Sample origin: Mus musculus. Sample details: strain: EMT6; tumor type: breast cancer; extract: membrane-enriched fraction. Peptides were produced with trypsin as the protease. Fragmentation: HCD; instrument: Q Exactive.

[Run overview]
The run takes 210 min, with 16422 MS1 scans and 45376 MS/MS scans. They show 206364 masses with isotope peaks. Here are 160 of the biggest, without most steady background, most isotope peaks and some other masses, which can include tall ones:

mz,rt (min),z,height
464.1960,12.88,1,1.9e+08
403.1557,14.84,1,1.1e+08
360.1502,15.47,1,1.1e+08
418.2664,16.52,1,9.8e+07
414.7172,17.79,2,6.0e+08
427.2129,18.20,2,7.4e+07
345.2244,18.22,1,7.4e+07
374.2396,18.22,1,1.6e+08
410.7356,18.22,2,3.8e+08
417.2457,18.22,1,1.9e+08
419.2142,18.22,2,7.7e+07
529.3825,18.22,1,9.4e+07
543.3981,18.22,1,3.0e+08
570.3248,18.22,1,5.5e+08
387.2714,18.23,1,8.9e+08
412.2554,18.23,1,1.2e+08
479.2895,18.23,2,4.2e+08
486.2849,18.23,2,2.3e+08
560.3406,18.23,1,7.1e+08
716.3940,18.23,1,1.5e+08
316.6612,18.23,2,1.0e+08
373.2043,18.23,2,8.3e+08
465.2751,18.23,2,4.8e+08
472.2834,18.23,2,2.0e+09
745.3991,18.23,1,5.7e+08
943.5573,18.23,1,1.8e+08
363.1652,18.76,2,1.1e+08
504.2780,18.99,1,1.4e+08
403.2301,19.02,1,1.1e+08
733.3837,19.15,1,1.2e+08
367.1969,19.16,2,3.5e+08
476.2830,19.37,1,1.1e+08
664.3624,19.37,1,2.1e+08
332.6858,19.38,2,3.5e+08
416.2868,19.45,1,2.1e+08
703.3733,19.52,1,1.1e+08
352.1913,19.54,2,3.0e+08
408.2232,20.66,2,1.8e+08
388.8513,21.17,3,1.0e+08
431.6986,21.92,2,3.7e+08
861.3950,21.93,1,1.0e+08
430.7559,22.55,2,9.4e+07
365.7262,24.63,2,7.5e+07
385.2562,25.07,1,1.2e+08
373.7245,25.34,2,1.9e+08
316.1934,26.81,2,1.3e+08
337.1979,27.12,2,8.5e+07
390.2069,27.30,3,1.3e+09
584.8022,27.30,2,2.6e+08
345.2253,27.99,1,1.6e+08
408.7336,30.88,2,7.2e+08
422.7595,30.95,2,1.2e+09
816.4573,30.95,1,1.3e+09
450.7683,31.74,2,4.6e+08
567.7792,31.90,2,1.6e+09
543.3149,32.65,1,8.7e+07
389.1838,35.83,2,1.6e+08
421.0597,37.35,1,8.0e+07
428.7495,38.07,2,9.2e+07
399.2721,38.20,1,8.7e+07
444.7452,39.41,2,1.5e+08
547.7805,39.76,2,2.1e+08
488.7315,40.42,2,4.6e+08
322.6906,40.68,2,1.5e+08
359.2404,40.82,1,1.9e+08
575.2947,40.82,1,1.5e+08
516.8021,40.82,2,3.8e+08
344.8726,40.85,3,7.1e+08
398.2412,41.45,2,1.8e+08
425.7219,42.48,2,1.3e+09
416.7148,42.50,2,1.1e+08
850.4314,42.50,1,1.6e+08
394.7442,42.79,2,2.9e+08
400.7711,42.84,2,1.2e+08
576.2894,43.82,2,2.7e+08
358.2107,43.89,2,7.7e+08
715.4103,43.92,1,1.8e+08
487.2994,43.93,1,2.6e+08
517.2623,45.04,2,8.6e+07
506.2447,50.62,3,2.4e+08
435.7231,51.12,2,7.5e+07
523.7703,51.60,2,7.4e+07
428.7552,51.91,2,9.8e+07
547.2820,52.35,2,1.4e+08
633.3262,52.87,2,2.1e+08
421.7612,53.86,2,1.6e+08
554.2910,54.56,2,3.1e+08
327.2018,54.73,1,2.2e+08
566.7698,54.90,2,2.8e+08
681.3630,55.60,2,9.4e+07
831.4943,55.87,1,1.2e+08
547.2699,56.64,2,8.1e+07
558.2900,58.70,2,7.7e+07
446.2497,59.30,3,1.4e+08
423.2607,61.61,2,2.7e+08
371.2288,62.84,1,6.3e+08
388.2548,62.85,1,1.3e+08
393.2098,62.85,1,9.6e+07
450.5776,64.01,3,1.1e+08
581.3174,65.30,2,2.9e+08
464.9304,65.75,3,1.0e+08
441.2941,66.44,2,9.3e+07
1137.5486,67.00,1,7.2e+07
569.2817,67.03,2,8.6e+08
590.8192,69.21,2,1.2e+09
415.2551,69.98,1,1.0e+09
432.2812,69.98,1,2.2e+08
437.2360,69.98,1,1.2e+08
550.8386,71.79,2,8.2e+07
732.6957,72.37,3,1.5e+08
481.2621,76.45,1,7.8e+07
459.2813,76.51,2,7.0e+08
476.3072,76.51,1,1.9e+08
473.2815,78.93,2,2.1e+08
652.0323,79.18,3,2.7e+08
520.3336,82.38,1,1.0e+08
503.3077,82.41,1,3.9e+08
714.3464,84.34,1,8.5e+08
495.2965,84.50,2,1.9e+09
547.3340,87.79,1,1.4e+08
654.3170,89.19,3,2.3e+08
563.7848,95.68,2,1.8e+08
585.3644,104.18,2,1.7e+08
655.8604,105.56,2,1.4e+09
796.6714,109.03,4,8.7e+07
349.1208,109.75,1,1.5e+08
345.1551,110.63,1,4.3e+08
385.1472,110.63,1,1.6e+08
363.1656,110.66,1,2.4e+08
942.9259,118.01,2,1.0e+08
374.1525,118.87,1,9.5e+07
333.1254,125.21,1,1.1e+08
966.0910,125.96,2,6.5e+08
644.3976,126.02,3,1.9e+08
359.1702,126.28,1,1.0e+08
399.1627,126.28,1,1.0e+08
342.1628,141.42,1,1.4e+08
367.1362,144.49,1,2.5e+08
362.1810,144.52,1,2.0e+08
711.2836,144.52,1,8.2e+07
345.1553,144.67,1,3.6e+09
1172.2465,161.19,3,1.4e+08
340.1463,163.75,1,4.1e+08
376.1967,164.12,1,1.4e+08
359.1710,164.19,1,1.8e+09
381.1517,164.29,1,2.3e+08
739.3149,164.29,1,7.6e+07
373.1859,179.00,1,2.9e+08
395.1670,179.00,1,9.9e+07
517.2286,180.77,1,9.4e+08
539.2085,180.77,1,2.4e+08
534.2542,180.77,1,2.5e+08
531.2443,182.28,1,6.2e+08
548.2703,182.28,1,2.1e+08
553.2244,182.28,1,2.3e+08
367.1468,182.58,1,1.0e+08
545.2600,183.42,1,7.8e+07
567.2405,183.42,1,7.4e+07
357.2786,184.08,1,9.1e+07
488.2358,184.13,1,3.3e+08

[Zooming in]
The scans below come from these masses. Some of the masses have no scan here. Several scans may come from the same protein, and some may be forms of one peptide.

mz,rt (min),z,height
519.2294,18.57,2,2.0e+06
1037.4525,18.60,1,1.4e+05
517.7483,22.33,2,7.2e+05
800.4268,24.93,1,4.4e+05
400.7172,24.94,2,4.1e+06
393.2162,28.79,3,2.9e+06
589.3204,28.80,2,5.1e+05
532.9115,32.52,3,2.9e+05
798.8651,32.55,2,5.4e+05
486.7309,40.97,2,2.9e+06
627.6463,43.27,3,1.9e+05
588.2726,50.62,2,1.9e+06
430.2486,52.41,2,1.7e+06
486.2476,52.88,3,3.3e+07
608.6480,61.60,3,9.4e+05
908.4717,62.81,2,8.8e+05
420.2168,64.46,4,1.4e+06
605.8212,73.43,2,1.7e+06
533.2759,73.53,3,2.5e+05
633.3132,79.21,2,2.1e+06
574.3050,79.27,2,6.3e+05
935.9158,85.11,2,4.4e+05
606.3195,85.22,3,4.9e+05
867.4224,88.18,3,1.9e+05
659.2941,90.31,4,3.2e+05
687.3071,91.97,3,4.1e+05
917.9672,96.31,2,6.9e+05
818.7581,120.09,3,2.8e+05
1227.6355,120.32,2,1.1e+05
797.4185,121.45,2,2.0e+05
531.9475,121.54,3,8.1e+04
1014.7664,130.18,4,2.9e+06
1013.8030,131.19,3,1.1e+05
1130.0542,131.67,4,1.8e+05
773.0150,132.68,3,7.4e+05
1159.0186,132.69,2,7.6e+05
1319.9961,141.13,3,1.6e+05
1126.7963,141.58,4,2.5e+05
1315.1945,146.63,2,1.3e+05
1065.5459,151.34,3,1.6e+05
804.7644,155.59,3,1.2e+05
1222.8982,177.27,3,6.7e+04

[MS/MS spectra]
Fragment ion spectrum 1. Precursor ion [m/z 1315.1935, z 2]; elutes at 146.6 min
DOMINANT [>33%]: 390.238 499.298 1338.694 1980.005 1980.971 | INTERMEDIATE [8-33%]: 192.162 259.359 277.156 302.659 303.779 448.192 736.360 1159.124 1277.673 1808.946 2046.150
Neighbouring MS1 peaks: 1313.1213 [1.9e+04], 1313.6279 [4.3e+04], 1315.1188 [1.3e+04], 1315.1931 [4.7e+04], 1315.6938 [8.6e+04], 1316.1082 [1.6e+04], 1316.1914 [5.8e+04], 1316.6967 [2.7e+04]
Annotated peaks: 277.156 -> b2, 390.238 -> b3, 499.298 -> y4, 1338.694 -> y12, 1980.005 -> y18
First choice: LYILFPLDC[Carbamidomethyl]GVPDNLSVVDPNIR (confidence 60%)

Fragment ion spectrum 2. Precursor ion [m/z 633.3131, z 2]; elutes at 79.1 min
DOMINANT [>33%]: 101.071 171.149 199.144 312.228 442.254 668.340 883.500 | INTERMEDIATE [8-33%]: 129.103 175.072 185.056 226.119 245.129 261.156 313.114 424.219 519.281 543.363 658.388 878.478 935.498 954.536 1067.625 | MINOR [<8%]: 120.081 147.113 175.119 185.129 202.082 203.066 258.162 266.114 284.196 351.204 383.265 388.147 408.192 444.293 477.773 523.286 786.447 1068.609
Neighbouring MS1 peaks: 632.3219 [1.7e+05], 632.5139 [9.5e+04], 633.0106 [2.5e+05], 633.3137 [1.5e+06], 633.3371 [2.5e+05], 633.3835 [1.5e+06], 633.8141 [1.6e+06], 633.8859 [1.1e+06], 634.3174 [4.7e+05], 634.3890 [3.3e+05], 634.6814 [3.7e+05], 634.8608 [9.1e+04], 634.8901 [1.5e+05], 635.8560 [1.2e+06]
Annotated peaks: 101.071 -> immonium Q, 120.081 -> immonium F, 129.103 -> y1-18, 147.113 -> y1, 175.072 -> a2, 185.056 -> b2-18, 203.066 -> b2, 261.156 -> y2, 313.114 -> b3-18, 388.147 -> b4, 408.192 -> internal-PFY, 424.219 -> y3, 668.340 -> y5, 878.478 -> y7, 935.498 -> y8
First choice: DSQGPLPFYNK (confidence 99%)
Another precursor seems to contribute: VVLAPQDVVVAR, charge 2, m/z 633.38; its peaks: 175.119 -> y1, 199.144 -> b2, 312.228 -> b3, 383.265 -> b4, 444.293 -> y4, 543.363 -> y5, 658.388 -> y6, 786.447 -> y7, 883.500 -> y8, 954.536 -> y9, 1067.625 -> y10

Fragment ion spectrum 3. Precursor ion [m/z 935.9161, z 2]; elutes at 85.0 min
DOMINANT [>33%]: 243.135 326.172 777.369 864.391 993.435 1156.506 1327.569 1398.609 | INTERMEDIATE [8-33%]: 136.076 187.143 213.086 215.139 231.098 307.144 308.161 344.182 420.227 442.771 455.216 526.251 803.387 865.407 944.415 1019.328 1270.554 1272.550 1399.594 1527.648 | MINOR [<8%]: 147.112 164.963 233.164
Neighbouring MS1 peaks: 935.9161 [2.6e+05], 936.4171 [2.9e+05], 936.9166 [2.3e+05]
Annotated peaks: 136.076 -> immonium Y, 147.112 -> y1, 187.143 -> internal-TL-28, 213.086 -> b2-18, 215.139 -> internal-TL, 231.098 -> b2, 243.135 -> internal-LE, 307.144 -> y2, 326.172 -> b3-18, 344.182 -> b3, 420.227 -> y3, 455.216 -> b4-18, 526.251 -> b5-18, 777.369 -> y6, 864.391 -> y7, 993.435 -> y8, 1156.506 -> y9, 1270.554 -> y10, 1327.569 -> y11, 1398.609 -> y12, 1527.648 -> y13
First choice: ETLEAGNYESPMELC[Carbamidomethyl]K (confidence 99%)

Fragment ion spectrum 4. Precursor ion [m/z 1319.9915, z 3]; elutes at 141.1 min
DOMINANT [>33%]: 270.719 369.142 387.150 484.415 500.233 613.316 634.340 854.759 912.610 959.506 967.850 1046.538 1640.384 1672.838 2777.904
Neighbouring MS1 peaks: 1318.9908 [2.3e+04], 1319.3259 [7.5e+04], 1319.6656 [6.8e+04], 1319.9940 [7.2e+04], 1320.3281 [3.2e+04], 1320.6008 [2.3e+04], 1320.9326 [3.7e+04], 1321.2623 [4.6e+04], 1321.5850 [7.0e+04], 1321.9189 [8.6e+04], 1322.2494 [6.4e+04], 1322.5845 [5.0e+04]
Annotated peaks: 369.142 -> b3-18, 387.150 -> b3, 500.233 -> b4, 613.316 -> b5, 634.340 -> y5, 959.506 -> y8, 1046.538 -> y9
First choice: EEQLIPQMGVTSSGLNQVLSQQAN[Deamidated]QDISPLDSMIQR picked at isotope +2 (confidence 15%) or EEQLIPQMGVTSSGLNQVLSQQANQDISPLDSMIQR picked at isotope +3 (confidence 10%) or EEQLIPQMGVTSSGLN[Deamidated]QVLSQQANQDISPLDSMIQR picked at isotope +2 (confidence 10%)
Either deamidation, or the instrument picked a heavier isotope.

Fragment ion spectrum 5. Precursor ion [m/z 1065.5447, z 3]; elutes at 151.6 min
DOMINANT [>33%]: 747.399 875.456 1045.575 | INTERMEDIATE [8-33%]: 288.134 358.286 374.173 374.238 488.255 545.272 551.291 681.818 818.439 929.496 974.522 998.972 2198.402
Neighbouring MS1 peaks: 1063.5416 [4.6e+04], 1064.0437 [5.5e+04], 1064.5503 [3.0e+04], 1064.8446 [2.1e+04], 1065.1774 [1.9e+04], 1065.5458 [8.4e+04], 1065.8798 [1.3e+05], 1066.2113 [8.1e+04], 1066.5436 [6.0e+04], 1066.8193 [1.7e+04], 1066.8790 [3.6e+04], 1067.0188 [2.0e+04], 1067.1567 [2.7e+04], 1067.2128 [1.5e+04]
Annotated peaks: 288.134 -> b3-18, 374.238 -> y4, 545.272 -> b6-18, 747.399 -> b8, 818.439 -> y8, 875.456 -> y9, 929.496 -> b10-18, 974.522 -> y10, 1045.575 -> y11
First choice: SAFGISIASIGDINQDGFQDIAVGAPFEGLGK (confidence 60%)

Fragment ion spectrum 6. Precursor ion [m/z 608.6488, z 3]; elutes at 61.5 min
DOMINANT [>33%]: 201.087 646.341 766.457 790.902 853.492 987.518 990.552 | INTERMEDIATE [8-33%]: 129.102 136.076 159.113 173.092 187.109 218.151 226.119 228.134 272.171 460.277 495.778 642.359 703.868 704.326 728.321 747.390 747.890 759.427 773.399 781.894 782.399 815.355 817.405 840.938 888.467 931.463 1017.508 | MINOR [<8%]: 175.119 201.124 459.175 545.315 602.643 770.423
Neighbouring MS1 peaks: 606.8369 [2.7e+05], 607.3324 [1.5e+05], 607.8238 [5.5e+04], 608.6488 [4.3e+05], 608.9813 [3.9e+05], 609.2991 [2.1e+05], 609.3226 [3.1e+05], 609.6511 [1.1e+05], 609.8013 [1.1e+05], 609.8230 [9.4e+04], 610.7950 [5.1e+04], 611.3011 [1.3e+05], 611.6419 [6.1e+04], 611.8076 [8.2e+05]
Annotated peaks: 159.113 -> internal-SV-28, 175.119 -> y1, 187.109 -> internal-SV, 226.119 -> b3-18, 228.134 -> internal-NI, 495.778 -> y9(2+), 545.315 -> y10(2+), 602.643 -> p-18(3+), 703.868 -> y13(2+), 747.390 -> y14(2+), 747.890 -> y14(2+) isotope, 766.457 -> y7, 781.894 -> y15-18(2+), 782.399 -> y15-17(2+), 790.902 -> y15(2+), 853.492 -> y8, 990.552 -> y9
First choice: GSVSSTSEVHSPPNIGLR (confidence 90%)

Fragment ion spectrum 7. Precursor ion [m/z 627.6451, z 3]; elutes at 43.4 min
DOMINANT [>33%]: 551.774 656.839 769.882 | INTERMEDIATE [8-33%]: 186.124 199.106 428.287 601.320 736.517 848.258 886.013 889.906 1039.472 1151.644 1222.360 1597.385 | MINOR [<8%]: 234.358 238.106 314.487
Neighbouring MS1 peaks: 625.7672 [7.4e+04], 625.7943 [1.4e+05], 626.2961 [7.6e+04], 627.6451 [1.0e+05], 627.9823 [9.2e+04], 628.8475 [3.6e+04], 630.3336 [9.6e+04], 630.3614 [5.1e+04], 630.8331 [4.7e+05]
Annotated peaks: 551.774 -> y10(2+), 656.839 -> y12(2+), 769.882 -> y14(2+)
First choice: LDNPEPISNGRPQSNSR (confidence 60%)

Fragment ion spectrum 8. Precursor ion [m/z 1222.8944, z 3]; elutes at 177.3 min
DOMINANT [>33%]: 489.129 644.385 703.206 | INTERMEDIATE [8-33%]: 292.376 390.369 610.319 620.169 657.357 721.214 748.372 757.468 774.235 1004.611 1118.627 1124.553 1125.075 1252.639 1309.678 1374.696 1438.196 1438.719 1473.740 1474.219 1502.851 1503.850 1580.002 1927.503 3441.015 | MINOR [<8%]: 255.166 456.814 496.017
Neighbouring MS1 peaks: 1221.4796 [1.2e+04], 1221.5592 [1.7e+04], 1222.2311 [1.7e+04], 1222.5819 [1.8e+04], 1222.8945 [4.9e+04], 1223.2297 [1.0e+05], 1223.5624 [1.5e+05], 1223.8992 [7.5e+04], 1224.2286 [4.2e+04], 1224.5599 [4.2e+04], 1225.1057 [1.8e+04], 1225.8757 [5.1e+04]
Annotated peaks: 489.129 -> b4, 620.169 -> b5, 644.385 -> y5, 703.206 -> b6-18, 721.214 -> b6, 757.468 -> y6, 774.235 -> b7-18, 1118.627 -> y9, 1124.553 -> y18(2+), 1252.639 -> y20(2+), 1438.196 -> y23(2+), 1473.740 -> y24(2+), 1502.851 -> y13, 1503.850 -> y13 isotope
First choice: C[Pyro-carbamidomethyl]TEDMTAEELQQFFC[Carbamidomethyl]QYGEVVDVFIPKPFR (confidence 35%)

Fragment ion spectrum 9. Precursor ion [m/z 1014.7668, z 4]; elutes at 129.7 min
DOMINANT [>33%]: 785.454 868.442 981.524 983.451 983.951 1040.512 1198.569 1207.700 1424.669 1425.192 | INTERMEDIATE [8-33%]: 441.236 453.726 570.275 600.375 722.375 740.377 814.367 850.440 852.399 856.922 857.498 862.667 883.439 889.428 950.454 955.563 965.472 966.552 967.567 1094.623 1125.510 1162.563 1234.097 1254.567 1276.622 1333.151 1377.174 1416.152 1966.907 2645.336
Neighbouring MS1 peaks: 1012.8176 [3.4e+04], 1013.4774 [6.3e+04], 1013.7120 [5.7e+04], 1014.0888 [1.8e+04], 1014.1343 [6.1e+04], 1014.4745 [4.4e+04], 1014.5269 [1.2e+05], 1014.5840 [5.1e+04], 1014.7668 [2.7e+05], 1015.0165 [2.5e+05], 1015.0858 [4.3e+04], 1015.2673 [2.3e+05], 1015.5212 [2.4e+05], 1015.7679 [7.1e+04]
Annotated peaks: none made
First choice: unassigned

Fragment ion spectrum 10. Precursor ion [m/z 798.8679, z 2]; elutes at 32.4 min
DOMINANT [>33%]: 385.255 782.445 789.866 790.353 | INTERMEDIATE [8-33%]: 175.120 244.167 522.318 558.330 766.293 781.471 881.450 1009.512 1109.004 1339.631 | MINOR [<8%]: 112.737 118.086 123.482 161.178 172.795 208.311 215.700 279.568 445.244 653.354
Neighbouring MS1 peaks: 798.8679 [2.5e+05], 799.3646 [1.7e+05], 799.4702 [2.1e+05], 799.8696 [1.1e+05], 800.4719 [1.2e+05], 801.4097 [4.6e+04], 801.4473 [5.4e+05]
Annotated peaks: 175.120 -> y1, 385.255 -> y3, 522.318 -> y4, 653.354 -> y5, 789.866 -> p-18(2+), 790.353 -> p-17(2+), 881.450 -> y7, 1009.512 -> y8, 1339.631 -> y11
First choice: QENSEQNNMHPIR (confidence 99%)

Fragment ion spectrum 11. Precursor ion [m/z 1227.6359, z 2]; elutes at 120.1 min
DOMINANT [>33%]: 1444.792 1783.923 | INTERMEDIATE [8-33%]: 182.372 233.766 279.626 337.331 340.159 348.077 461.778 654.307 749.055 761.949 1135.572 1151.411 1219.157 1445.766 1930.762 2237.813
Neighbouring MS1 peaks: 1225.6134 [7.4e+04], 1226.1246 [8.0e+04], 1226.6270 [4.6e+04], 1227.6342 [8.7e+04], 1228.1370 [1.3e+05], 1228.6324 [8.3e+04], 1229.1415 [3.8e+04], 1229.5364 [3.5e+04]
Annotated peaks: 340.159 -> internal-PNQ, 654.307 -> b6-17, 1135.572 -> y11, 1444.792 -> y14, 1783.923 -> y17
First choice: QLIDSNPNQPLVILEMESGASAK (confidence 60%)

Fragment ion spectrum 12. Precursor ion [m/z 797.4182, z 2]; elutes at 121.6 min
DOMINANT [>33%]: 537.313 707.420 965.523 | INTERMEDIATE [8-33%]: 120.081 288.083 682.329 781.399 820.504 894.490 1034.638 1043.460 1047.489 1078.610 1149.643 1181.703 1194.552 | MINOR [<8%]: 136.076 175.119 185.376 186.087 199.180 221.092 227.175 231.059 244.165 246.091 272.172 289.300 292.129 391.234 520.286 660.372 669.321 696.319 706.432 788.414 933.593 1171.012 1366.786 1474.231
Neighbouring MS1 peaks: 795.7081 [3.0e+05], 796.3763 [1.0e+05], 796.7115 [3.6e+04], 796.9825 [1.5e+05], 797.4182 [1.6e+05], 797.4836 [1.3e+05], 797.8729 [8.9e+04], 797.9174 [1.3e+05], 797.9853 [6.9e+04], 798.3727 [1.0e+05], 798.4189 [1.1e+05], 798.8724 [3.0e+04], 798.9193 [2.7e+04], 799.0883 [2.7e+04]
Annotated peaks: 136.076 -> immonium Y, 175.119 -> y1, 246.091 -> b2, 682.329 -> y5, 781.399 -> y6, 788.414 -> p-18(2+), 894.490 -> y7, 965.523 -> y8, 1078.610 -> y9, 1149.643 -> y10
First choice: MNAQAIALVAC[Carbamidomethyl]YLR (confidence 99%)
Another precursor seems to contribute: LLGQFTLIGIPPAPR, charge 2, m/z 796.98; its peaks: 227.175 -> b2, 272.172 -> y2, 537.313 -> y5, 660.372 -> b6, 707.420 -> y7, 820.504 -> y8, 933.593 -> y9, 1034.638 -> y10, 1181.703 -> y11, 1366.786 -> y13

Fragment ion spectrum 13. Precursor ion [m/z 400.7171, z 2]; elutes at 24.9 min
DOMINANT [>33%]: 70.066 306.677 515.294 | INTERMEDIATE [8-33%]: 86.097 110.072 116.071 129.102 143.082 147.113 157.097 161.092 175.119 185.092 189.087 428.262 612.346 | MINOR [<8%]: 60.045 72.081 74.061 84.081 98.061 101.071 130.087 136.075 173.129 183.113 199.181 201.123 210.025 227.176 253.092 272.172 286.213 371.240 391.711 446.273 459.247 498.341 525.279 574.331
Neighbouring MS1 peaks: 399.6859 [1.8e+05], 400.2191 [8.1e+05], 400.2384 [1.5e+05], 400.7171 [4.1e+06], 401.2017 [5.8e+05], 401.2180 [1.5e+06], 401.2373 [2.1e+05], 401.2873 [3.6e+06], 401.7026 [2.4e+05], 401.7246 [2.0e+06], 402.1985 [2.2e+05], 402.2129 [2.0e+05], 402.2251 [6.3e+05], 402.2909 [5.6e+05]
Annotated peaks: 60.045 -> a1, 70.066 -> immonium P, 72.081 -> immonium V, 74.061 -> immonium T, 157.097 -> internal-PS-28, 161.092 -> a2, 175.119 -> y1, 185.092 -> internal-PS, 189.087 -> b2, 306.677 -> y6(2+), 371.240 -> y3, 391.711 -> p-18(2+), 428.262 -> y4, 515.294 -> y5, 612.346 -> y6
First choice: STPSGPVR (confidence 99%)

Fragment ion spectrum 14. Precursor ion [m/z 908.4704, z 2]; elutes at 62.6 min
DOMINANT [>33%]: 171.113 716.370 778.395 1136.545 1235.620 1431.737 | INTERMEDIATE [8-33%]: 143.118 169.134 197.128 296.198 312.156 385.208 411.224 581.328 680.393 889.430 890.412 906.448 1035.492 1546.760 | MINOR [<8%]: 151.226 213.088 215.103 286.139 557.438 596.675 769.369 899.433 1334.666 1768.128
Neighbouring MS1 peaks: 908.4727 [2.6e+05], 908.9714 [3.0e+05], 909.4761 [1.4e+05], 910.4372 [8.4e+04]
Annotated peaks: 143.118 -> a2, 169.134 -> internal-PV-28, 171.113 -> b2, 197.128 -> internal-PV, 213.088 -> internal-DP, 215.103 -> internal-VD, 286.139 -> internal-AVD, 296.198 -> internal-PVV, 312.156 -> internal-VDP, 385.208 -> b4, 411.224 -> internal-VDPV, 581.328 -> b6, 680.393 -> b7, 716.370 -> y14(2+), 778.395 -> y8, 889.430 -> y9-17, 906.448 -> y9, 1035.492 -> y10, 1136.545 -> y11, 1235.620 -> y12, 1334.666 -> y13, 1431.737 -> y14, 1546.760 -> y15
First choice: VAVDPVVTEQPSTSSATK (confidence 99%)

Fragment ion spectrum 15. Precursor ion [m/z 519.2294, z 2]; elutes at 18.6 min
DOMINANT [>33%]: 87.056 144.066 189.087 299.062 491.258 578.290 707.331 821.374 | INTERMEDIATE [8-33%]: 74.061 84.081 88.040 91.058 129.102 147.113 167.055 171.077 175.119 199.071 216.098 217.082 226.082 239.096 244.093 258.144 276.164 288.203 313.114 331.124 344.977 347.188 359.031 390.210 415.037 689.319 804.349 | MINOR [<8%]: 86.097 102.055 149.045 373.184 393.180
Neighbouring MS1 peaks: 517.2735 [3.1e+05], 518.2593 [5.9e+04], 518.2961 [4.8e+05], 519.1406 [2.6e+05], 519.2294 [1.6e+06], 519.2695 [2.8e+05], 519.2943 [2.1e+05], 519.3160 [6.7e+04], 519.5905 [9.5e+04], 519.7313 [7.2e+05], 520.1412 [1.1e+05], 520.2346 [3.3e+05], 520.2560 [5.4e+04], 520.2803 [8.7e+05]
Annotated peaks: 74.061 -> immonium T, 87.056 -> immonium N, 88.040 -> a1, 102.055 -> immonium E, 175.119 -> y1, 189.087 -> a2, 199.071 -> b2-18, 216.098 -> internal-TN, 217.082 -> b2, 226.082 -> internal-NE-18, 244.093 -> internal-NE, 276.164 -> y2, 313.114 -> b3-18, 331.124 -> b3, 373.184 -> y3-17, 390.210 -> y3, 491.258 -> y4, 578.290 -> y5, 689.319 -> y6-18, 707.331 -> y6, 804.349 -> y7-17, 821.374 -> y7
First choice: DTNESTNTR (confidence 99%)

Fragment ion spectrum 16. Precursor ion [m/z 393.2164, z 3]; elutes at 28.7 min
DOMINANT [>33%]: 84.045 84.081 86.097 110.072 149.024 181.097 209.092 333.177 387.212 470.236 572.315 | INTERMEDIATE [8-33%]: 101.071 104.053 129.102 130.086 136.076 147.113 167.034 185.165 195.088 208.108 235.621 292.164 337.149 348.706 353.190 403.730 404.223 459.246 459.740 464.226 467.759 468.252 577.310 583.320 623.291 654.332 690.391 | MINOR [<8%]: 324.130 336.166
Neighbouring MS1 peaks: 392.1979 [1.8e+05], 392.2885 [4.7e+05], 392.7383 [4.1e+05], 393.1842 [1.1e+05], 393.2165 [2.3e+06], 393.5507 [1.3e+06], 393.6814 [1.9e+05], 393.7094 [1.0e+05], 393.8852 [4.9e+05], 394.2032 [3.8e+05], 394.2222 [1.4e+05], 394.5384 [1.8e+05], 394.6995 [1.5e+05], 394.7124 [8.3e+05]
Annotated peaks: 84.045 -> immonium E-18, 84.081 -> immonium K-17, 86.097 -> immonium L/I, 101.071 -> a1, 110.072 -> immonium H, 129.102 -> y1-18, 130.086 -> y1-17, 147.113 -> y1, 195.088 -> internal-HG, 208.108 -> b2-18, 209.092 -> b2-17, 235.621 -> y4(2+), 292.164 -> y5(2+), 324.130 -> internal-HGE, 333.177 -> y3, 336.166 -> b3-18, 337.149 -> b3-17, 348.706 -> y6(2+), 387.212 -> p-18(3+), 403.730 -> y7-18(2+), 404.223 -> y7-17(2+), 464.226 -> b4-18, 467.759 -> y8-18(2+), 468.252 -> y8-17(2+), 470.236 -> y4, 577.310 -> b5-18, 583.320 -> y5, 690.391 -> b6-18
First choice: QPQQIIHGEK (confidence 99%)

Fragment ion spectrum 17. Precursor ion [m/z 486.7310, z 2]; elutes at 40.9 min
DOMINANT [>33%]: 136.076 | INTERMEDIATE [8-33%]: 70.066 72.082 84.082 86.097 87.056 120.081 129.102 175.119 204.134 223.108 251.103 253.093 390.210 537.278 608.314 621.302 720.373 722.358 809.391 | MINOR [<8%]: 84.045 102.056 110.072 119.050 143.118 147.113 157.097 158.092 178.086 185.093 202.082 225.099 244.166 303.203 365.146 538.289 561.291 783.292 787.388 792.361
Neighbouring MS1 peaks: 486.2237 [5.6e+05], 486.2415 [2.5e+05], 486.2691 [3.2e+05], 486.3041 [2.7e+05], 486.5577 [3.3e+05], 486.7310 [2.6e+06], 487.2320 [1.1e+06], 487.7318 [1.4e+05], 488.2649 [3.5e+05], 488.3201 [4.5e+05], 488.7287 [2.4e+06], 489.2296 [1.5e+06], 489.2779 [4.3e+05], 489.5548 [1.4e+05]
Annotated peaks: 87.056 -> immonium N, 120.081 -> immonium F, 136.076 -> immonium Y, 158.092 -> y1-17, 175.119 -> y1, 202.082 -> internal-SN, 223.108 -> a2, 251.103 -> b2, 365.146 -> b3, 390.210 -> y3, 537.278 -> y4, 608.314 -> y5, 722.358 -> y6, 792.361 -> y7-17, 809.391 -> y7
First choice: YSNAFTNR (confidence 99%)

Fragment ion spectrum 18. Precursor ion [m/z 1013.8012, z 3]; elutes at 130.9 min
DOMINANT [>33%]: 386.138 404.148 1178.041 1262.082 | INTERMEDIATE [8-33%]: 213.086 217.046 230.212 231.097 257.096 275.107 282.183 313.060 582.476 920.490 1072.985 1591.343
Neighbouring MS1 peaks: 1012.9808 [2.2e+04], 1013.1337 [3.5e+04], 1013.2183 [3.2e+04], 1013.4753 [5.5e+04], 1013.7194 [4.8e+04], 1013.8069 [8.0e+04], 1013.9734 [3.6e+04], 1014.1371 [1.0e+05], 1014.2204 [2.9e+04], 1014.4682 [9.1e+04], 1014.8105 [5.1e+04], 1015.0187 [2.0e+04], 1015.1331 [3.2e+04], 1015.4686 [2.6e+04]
Annotated peaks: 213.086 -> internal-TE-18, 231.097 -> internal-TE, 257.096 -> b2-18, 275.107 -> b2, 282.183 -> internal-IPA, 386.138 -> b3-18, 404.148 -> b3, 1072.985 -> y19(2+), 1178.041 -> y21(2+), 1262.082 -> y23(2+)
First choice: [Acetyl]-MTEIPAPLSYFQNAQMSEDSHSSSAIR (confidence 60%)

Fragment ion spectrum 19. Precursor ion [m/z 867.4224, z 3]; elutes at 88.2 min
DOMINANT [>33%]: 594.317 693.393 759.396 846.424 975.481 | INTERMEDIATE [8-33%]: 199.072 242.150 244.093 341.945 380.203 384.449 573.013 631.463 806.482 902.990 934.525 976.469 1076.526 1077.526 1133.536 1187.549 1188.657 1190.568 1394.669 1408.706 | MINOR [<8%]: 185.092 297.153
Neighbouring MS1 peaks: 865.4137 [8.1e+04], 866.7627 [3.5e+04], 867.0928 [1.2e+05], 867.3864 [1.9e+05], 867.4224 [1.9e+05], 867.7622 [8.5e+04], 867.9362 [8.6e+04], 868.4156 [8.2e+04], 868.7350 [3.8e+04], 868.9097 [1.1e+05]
Annotated peaks: 185.092 -> b2, 242.150 -> internal-LQ, 244.093 -> internal-EGG, 380.203 -> y7(2+), 594.317 -> b6, 693.393 -> b7, 759.396 -> y7, 806.482 -> b8, 846.424 -> y8, 934.525 -> b9, 975.481 -> y9, 1076.526 -> y10, 1077.526 -> y10 isotope, 1133.536 -> y11, 1190.568 -> y12, 1408.706 -> b13
First choice: SPPQALVLQSEEEGGTESPGTESLR picked at isotope +2 (confidence 80%) or SPPQALVLQ[Deamidated]SEEEGGTESPGTESLR picked at isotope +1 (confidence 10%)
Either deamidation, or the instrument picked a heavier isotope.

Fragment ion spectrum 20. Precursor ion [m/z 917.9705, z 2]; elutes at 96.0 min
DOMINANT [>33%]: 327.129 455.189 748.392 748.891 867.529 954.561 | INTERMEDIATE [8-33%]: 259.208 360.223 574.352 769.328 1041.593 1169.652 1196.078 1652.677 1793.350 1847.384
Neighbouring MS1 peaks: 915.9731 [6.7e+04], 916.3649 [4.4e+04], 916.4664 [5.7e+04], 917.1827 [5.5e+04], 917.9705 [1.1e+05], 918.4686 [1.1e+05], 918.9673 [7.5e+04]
Annotated peaks: 327.129 -> internal-DPGG, 360.223 -> y4, 455.189 -> internal-PGGDQ, 574.352 -> y6, 748.392 -> y16(2+), 748.891 -> y16(2+) isotope, 867.529 -> y9, 954.561 -> y10, 1041.593 -> y11, 1169.652 -> y12
First choice: [Gln->pyro-Glu]-QLDPGGDQSSPPVTLAAAK (confidence 90%)

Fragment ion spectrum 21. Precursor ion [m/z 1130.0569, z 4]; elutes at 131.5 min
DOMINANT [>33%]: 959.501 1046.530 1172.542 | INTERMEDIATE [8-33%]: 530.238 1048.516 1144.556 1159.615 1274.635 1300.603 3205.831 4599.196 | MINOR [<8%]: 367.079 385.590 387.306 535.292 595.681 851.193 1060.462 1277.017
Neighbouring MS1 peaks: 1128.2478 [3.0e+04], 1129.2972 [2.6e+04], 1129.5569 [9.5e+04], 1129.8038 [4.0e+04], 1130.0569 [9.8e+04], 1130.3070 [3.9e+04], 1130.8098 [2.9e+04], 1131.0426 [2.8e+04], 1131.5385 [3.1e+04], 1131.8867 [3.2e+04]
Annotated peaks: 530.238 -> b8(2+), 959.501 -> y8, 1046.530 -> y9, 1159.615 -> y10, 1172.542 -> b9, 1274.635 -> y11
First choice: ENC[Carbamidomethyl]REEQLIPQMGVTSSGLNQVLSQQANQDISPLDSMIQR picked at isotope +3 (confidence 50%)

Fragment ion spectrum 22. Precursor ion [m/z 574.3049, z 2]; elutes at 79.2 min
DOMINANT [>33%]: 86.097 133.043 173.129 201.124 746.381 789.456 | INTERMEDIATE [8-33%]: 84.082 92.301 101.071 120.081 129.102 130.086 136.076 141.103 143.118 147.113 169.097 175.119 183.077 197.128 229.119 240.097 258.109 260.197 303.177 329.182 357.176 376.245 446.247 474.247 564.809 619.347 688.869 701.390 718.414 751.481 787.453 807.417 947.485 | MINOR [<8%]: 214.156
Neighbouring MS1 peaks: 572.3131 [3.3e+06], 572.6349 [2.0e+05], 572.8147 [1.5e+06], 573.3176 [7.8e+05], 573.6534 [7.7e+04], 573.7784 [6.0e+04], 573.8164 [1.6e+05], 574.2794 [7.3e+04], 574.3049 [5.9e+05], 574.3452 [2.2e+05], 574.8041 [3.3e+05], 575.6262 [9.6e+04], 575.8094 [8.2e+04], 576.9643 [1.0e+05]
Annotated peaks: 84.082 -> immonium K-17, 86.097 -> immonium L/I, 129.102 -> y1-18, 130.086 -> y1-17, 133.043 -> immonium C(cam), 147.113 -> y1, 173.129 -> a2, 201.124 -> b2, 229.119 -> internal-DL, 260.197 -> y2, 474.247 -> y8(2+), 787.453 -> y7, 947.485 -> y8
First choice: SLC[Carbamidomethyl]GEDLIIK (confidence 70%)

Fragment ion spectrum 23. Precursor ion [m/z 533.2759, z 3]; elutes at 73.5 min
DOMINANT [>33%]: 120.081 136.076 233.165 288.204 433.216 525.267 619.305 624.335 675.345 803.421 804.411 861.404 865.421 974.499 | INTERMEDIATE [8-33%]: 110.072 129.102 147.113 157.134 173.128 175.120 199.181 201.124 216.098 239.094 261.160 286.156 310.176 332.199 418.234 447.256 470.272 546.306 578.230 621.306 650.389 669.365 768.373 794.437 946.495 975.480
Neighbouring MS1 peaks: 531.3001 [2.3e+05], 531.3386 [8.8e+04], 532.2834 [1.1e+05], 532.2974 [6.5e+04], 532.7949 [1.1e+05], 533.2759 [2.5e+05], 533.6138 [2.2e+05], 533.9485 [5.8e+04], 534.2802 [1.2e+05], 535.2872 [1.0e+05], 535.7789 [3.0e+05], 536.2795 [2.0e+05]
Annotated peaks: 120.081 -> immonium F, 129.102 -> y1-18, 136.076 -> immonium Y, 147.113 -> y1, 216.098 -> internal-SQ, 310.176 -> y2, 433.216 -> internal-REF, 525.267 -> y4, 546.306 -> b4, 624.335 -> y5, 675.345 -> b5, 794.437 -> y7, 861.404 -> b7, 946.495 -> a8, 974.499 -> b8
First choice: LREFEEGLVSQYK (confidence 90%)
Another precursor seems to contribute: FLALGDSGVGK, charge 2, m/z 532.29; its peaks: 261.160 -> b2, 332.199 -> b3, 447.256 -> y5, 619.305 -> y7, 803.421 -> y9

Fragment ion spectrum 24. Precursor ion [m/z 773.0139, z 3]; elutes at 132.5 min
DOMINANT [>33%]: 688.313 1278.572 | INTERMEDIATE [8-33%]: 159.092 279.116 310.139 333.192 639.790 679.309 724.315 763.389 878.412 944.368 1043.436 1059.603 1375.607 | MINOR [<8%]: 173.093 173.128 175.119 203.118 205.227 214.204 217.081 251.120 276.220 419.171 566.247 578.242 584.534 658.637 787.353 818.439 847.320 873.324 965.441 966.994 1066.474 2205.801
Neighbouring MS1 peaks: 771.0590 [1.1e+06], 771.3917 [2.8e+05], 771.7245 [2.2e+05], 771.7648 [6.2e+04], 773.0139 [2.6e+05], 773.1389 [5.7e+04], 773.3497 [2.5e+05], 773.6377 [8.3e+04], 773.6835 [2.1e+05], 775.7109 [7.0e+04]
Annotated peaks: 159.092 -> immonium W, 217.081 -> internal-DT, 251.120 -> a2, 279.116 -> b2, 310.139 -> internal-PPD, 333.192 -> y2, 639.790 -> y11(2+), 679.309 -> y12-18(2+), 688.313 -> y12(2+), 724.315 -> b6, 763.389 -> y6, 878.412 -> y7, 965.441 -> y8, 1066.474 -> y9, 1278.572 -> y11, 1375.607 -> y12
First choice: FMVQSMFAPPDTSDMEAVWK (confidence 90%)

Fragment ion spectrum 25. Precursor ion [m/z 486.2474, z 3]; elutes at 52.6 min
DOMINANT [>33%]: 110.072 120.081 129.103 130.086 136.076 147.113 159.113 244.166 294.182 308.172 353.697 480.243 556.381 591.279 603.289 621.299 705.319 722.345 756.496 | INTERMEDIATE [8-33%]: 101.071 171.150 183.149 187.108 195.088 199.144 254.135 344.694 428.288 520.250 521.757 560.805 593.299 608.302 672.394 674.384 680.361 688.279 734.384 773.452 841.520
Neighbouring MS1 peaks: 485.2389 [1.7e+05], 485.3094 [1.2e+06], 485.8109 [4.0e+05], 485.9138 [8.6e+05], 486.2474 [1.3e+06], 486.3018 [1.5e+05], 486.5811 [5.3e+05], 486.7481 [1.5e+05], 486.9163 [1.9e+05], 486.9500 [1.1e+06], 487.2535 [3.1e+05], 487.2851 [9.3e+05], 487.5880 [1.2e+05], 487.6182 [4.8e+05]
Annotated peaks: 110.072 -> immonium H, 136.076 -> immonium Y, 159.113 -> a2, 187.108 -> b2, 480.243 -> p-18(3+), 521.757 -> y9(2+), 608.302 -> b7-18
First choice: SVVEGGPLEHNYR (confidence 60%) or LTQHM[Oxidation]KTHSTEK (confidence 5%)
The fragments do not clearly separate these candidates.

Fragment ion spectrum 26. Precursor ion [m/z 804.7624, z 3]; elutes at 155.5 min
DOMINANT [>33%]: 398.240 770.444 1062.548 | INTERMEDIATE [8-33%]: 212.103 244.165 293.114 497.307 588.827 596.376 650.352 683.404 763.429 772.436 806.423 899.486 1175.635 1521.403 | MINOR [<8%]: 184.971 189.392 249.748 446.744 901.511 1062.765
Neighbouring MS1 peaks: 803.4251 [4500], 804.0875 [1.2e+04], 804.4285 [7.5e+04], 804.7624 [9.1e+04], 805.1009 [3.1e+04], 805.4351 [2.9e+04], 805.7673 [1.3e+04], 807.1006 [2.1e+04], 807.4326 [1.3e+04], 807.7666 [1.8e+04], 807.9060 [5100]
Annotated peaks: none made
First choice: no confident match

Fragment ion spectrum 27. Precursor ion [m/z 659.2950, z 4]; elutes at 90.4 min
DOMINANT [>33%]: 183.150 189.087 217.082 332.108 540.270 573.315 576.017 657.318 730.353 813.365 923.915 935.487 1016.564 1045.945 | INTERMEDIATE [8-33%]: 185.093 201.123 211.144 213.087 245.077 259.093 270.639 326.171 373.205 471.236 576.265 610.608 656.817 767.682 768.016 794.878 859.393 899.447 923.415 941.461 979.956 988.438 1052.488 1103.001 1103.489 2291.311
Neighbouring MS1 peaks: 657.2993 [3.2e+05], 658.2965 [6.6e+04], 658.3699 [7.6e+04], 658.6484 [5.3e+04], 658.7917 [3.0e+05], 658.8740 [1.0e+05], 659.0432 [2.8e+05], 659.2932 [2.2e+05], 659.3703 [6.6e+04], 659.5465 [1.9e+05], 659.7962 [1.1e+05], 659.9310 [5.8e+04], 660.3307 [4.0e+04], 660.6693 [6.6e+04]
Annotated peaks: 183.150 -> internal-PI-28, 185.093 -> internal-DP-28, 189.087 -> a2, 211.144 -> internal-PI, 213.087 -> internal-DP, 217.082 -> b2, 245.077 -> internal-DE, 259.093 -> internal-EE, 270.639 -> y4(2+), 326.171 -> internal-DPI, 332.108 -> b3, 471.236 -> y8(2+), 540.270 -> y4, 576.017 -> y19(4+), 576.265 -> y19(4+) isotope, 656.817 -> y11(2+), 657.318 -> y11(2+) isotope, 730.353 -> y12(2+), 767.682 -> y19(3+), 768.016 -> y19(3+) isotope, 794.878 -> y13(2+), 813.365 -> y7, 859.393 -> y14(2+), 923.915 -> y15(2+), 941.461 -> y8, 988.438 -> y16(2+), 1045.945 -> y17(2+)
First choice: TDDPIDEEEEFEELKGSEPHMR picked at isotope +2 (confidence 99%)

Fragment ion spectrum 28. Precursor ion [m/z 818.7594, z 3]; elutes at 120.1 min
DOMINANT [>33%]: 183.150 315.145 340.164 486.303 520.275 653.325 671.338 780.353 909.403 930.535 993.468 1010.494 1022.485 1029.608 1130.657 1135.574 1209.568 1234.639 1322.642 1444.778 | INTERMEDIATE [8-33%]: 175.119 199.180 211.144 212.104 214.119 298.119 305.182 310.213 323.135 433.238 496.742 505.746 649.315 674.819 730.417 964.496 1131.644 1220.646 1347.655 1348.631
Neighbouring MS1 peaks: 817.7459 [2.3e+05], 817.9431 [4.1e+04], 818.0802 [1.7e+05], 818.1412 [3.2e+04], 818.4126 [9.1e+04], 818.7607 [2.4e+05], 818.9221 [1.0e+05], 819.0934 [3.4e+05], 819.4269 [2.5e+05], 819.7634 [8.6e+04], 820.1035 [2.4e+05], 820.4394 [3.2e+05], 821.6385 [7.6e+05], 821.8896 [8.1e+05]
Annotated peaks: 183.150 -> internal-PL-28, 211.144 -> internal-PL, 212.104 -> internal-NP, 305.182 -> y3, 310.213 -> internal-PLV, 340.164 -> internal-PNQ, 433.238 -> y5, 520.275 -> y6, 649.315 -> y7, 653.325 -> b6-18, 671.338 -> b6, 780.353 -> y8, 909.403 -> y9, 993.468 -> b9-17, 1010.494 -> b9, 1022.485 -> y10, 1135.574 -> y11, 1234.639 -> y12, 1444.778 -> y14
First choice: QLIDSNPNQPLVILEMESGASAK (confidence 99%)

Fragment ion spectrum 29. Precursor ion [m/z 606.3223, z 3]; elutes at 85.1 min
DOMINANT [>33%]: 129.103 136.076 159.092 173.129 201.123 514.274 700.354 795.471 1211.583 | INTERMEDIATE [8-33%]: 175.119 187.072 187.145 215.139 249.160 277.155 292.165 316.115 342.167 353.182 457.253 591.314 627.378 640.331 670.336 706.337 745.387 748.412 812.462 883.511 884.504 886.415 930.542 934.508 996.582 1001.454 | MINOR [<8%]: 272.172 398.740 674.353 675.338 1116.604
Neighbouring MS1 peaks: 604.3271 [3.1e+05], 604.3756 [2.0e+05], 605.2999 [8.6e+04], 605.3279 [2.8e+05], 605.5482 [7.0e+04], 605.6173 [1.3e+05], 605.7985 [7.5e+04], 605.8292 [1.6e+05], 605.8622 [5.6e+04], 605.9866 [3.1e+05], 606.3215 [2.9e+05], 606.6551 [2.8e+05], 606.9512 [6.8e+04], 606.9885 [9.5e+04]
Annotated peaks: 136.076 -> immonium Y, 159.092 -> immonium W, 173.129 -> a2, 175.119 -> y1, 187.072 -> internal-GE, 201.123 -> b2, 249.160 -> internal-IY-28, 272.172 -> y2, 277.155 -> internal-IY, 292.165 -> internal-YK, 342.167 -> y6-17(2+), 457.253 -> y4, 514.274 -> y5, 670.336 -> y12(2+), 700.354 -> y6, 886.415 -> y8, 930.542 -> b8, 1001.454 -> y9, 1116.604 -> b10, 1211.583 -> y11
First choice: SLIYKPLDGEWGANPR picked at isotope +1 (confidence 99%)

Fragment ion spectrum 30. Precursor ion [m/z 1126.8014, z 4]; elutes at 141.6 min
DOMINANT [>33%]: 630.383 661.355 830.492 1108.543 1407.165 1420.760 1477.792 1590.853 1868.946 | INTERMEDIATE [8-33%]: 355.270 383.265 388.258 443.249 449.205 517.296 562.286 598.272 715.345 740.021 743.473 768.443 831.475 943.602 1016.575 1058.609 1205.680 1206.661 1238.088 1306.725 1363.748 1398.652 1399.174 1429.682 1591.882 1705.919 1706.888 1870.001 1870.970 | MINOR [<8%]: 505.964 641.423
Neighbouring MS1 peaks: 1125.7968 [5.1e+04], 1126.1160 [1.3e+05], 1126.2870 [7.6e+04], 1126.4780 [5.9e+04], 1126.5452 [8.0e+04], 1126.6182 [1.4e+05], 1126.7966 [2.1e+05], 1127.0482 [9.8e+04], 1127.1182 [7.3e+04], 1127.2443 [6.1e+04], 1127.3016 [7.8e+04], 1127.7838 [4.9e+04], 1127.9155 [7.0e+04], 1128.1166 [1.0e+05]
Annotated peaks: 443.249 -> b4, 768.443 -> y6, 1108.543 -> y18(2+), 1398.652 -> y23-17(2+), 1407.165 -> y23(2+), 1429.682 -> b14
First choice: TDLLLDNESQGSGVFLPELEEPEYC[Carbamidomethyl]NAQNTALWELHTLR picked at isotope +2 (confidence 60%)

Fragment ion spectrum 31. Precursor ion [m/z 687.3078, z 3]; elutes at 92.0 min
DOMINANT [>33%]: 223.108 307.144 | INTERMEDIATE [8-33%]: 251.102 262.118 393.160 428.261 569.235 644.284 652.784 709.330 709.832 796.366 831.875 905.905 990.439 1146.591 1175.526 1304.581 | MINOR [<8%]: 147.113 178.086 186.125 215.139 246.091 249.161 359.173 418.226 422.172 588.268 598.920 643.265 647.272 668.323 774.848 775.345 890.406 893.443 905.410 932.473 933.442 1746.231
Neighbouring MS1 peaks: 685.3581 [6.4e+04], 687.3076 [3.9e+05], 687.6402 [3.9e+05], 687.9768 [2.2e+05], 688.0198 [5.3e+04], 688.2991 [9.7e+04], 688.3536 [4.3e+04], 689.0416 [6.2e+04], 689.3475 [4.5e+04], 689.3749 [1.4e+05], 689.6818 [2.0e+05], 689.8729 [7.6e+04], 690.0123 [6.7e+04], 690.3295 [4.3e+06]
Annotated peaks: 147.113 -> y1, 223.108 -> a2, 246.091 -> internal-NM, 251.102 -> b2, 262.118 -> internal-FN, 307.144 -> y2, 359.173 -> internal-NMI, 393.160 -> internal-FNM, 422.172 -> y3, 569.235 -> y4, 588.268 -> y11(2+), 643.265 -> b5, 644.284 -> y12-17(2+), 652.784 -> y12(2+), 709.330 -> y13(2+), 709.832 -> y13(2+) isotope, 774.848 -> y14(2+), 775.345 -> y14(2+) isotope, 796.366 -> y7, 831.875 -> y15(2+), 905.410 -> y16(2+), 933.442 -> y8, 990.439 -> y9, 1175.526 -> y11, 1304.581 -> y12
First choice: SYFNMIEGQGHGAVFDC[Carbamidomethyl]K (confidence 99%)

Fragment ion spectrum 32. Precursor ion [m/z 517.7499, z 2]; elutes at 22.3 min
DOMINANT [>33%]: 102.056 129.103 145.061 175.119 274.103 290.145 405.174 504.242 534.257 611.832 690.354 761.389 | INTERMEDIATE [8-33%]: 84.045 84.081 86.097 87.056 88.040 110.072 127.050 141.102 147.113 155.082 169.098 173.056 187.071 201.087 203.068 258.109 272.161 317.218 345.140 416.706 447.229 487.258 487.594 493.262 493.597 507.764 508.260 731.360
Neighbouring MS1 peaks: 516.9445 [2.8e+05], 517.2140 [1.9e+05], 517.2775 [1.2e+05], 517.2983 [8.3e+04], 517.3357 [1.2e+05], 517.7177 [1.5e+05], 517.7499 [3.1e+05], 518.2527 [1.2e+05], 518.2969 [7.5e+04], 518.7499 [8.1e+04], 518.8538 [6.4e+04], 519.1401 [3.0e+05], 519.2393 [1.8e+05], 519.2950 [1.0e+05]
Annotated peaks: 84.045 -> immonium E-18, 87.056 -> immonium N, 102.056 -> immonium E, 127.050 -> b2-18, 145.061 -> b2, 175.119 -> y1, 258.109 -> internal-GEA, 274.103 -> b3, 345.140 -> b4, 447.229 -> y4, 534.257 -> y5, 690.354 -> y7, 761.389 -> y8
First choice: SGEAGVSNASR (confidence 99%)

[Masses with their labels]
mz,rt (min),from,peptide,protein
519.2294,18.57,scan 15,DTNESTNTR,Tmed10
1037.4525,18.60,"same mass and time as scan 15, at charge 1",DTNESTNTR,Tmed10
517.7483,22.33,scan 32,SGEAGVSNASR,Phip
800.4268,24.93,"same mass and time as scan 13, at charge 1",STPSGPVR,Rbmxl1
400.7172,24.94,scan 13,STPSGPVR,Rbmxl1
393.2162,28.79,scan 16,QPQQIIHGEK,Itga3
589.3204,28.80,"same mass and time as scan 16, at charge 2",QPQQIIHGEK,Itga3
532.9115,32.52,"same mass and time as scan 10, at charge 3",QENSEQNNMHPIR,Phip
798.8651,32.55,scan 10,QENSEQNNMHPIR,Phip
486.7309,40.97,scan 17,YSNAFTNR,Magt1
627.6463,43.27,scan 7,LDNPEPISNGRPQSNSR (uncertain),"Psen1, if the peptide is right"
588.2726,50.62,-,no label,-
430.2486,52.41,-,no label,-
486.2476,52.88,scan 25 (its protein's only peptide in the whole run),SVVEGGPLEHNYR (uncertain),"Ca5b, if the peptide is right (rests on one peptide)"
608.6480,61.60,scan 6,GSVSSTSEVHSPPNIGLR,Phip
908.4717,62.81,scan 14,VAVDPVVTEQPSTSSATK,Phip
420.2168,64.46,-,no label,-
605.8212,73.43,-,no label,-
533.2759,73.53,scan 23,LREFEEGLVSQYK,Noc3l
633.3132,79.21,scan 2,DSQGPLPFYNK,Slc25a10
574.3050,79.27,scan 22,SLC[Carbamidomethyl]GEDLIIK (uncertain),"Tardbp, if the peptide is right"
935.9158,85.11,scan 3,ETLEAGNYESPMELC[Carbamidomethyl]K,Phip
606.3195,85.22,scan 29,SLIYKPLDGEWGANPR picked at isotope +1,Phip
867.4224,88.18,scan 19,SPPQALVLQSEEEGGTESPGTESLR picked at isotope +2 (uncertain),Tmem79
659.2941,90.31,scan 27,TDDPIDEEEEFEELKGSEPHMR picked at isotope +2,Phip
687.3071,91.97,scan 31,SYFNMIEGQGHGAVFDC[Carbamidomethyl]K,Phip
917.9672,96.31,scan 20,[Gln->pyro-Glu]-QLDPGGDQSSPPVTLAAAK,Itga3
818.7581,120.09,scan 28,QLIDSNPNQPLVILEMESGASAK,Aars1
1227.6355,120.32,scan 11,QLIDSNPNQPLVILEMESGASAK (uncertain),"Aars1, if the peptide is right"
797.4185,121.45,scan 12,MNAQAIALVAC[Carbamidomethyl]YLR,Msln
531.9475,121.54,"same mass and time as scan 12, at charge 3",MNAQAIALVAC[Carbamidomethyl]YLR,Msln
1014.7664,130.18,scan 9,no label,-
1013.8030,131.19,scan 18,[Acetyl]-MTEIPAPLSYFQNAQMSEDSHSSSAIR (uncertain),"Psen1, if the peptide is right"
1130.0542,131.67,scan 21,ENC[Carbamidomethyl]REEQLIPQMGVTSSGLNQVLSQQANQDISPLDSMIQR picked at isotope +3 (uncertain),"Phip, if the peptide is right"
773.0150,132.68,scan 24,FMVQSMFAPPDTSDMEAVWK,Vapb
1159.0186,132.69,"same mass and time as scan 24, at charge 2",FMVQSMFAPPDTSDMEAVWK,Vapb
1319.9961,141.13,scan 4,EEQLIPQMGVTSSGLNQVLSQQAN[Deamidated]QDISPLDSMIQR picked at isotope +2 (only a guess),"Phip, if the peptide is right"
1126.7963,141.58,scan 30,TDLLLDNESQGSGVFLPELEEPEYC[Carbamidomethyl]NAQNTALWELHTLR picked at isotope +2 (uncertain),"Noc3l, if the peptide is right"
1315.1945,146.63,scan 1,LYILFPLDC[Carbamidomethyl]GVPDNLSVVDPNIR (uncertain),"Sting1, if the peptide is right"
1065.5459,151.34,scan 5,SAFGISIASIGDINQDGFQDIAVGAPFEGLGK (uncertain),"Itga3, if the peptide is right"
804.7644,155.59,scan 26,no label,-
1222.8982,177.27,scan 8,C[Pyro-carbamidomethyl]TEDMTAEELQQFFC[Carbamidomethyl]QYGEVVDVFIPKPFR (only a guess),"Tardbp, if the peptide is right"

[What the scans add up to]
- Scans 3, 6, 10, 14, 27, 29, 31 and 32: 8 peptides of PH-interacting protein (Phip, Q8VDD9). These scans cover residues 504-521, 659-669, 673-690, 1146-1161, 1368-1383, 1511-1528, 1671-1683 and 1746-1767 of its 1821 residues. Scans 4 and 21 may belong here too.
- Scans 16 and 20: 2 peptides of Integrin alpha-3 (Itga3, Q62470). These scans cover residues 413-422 and 878-896 of its 1053 residues. Scan 5 may belong here too.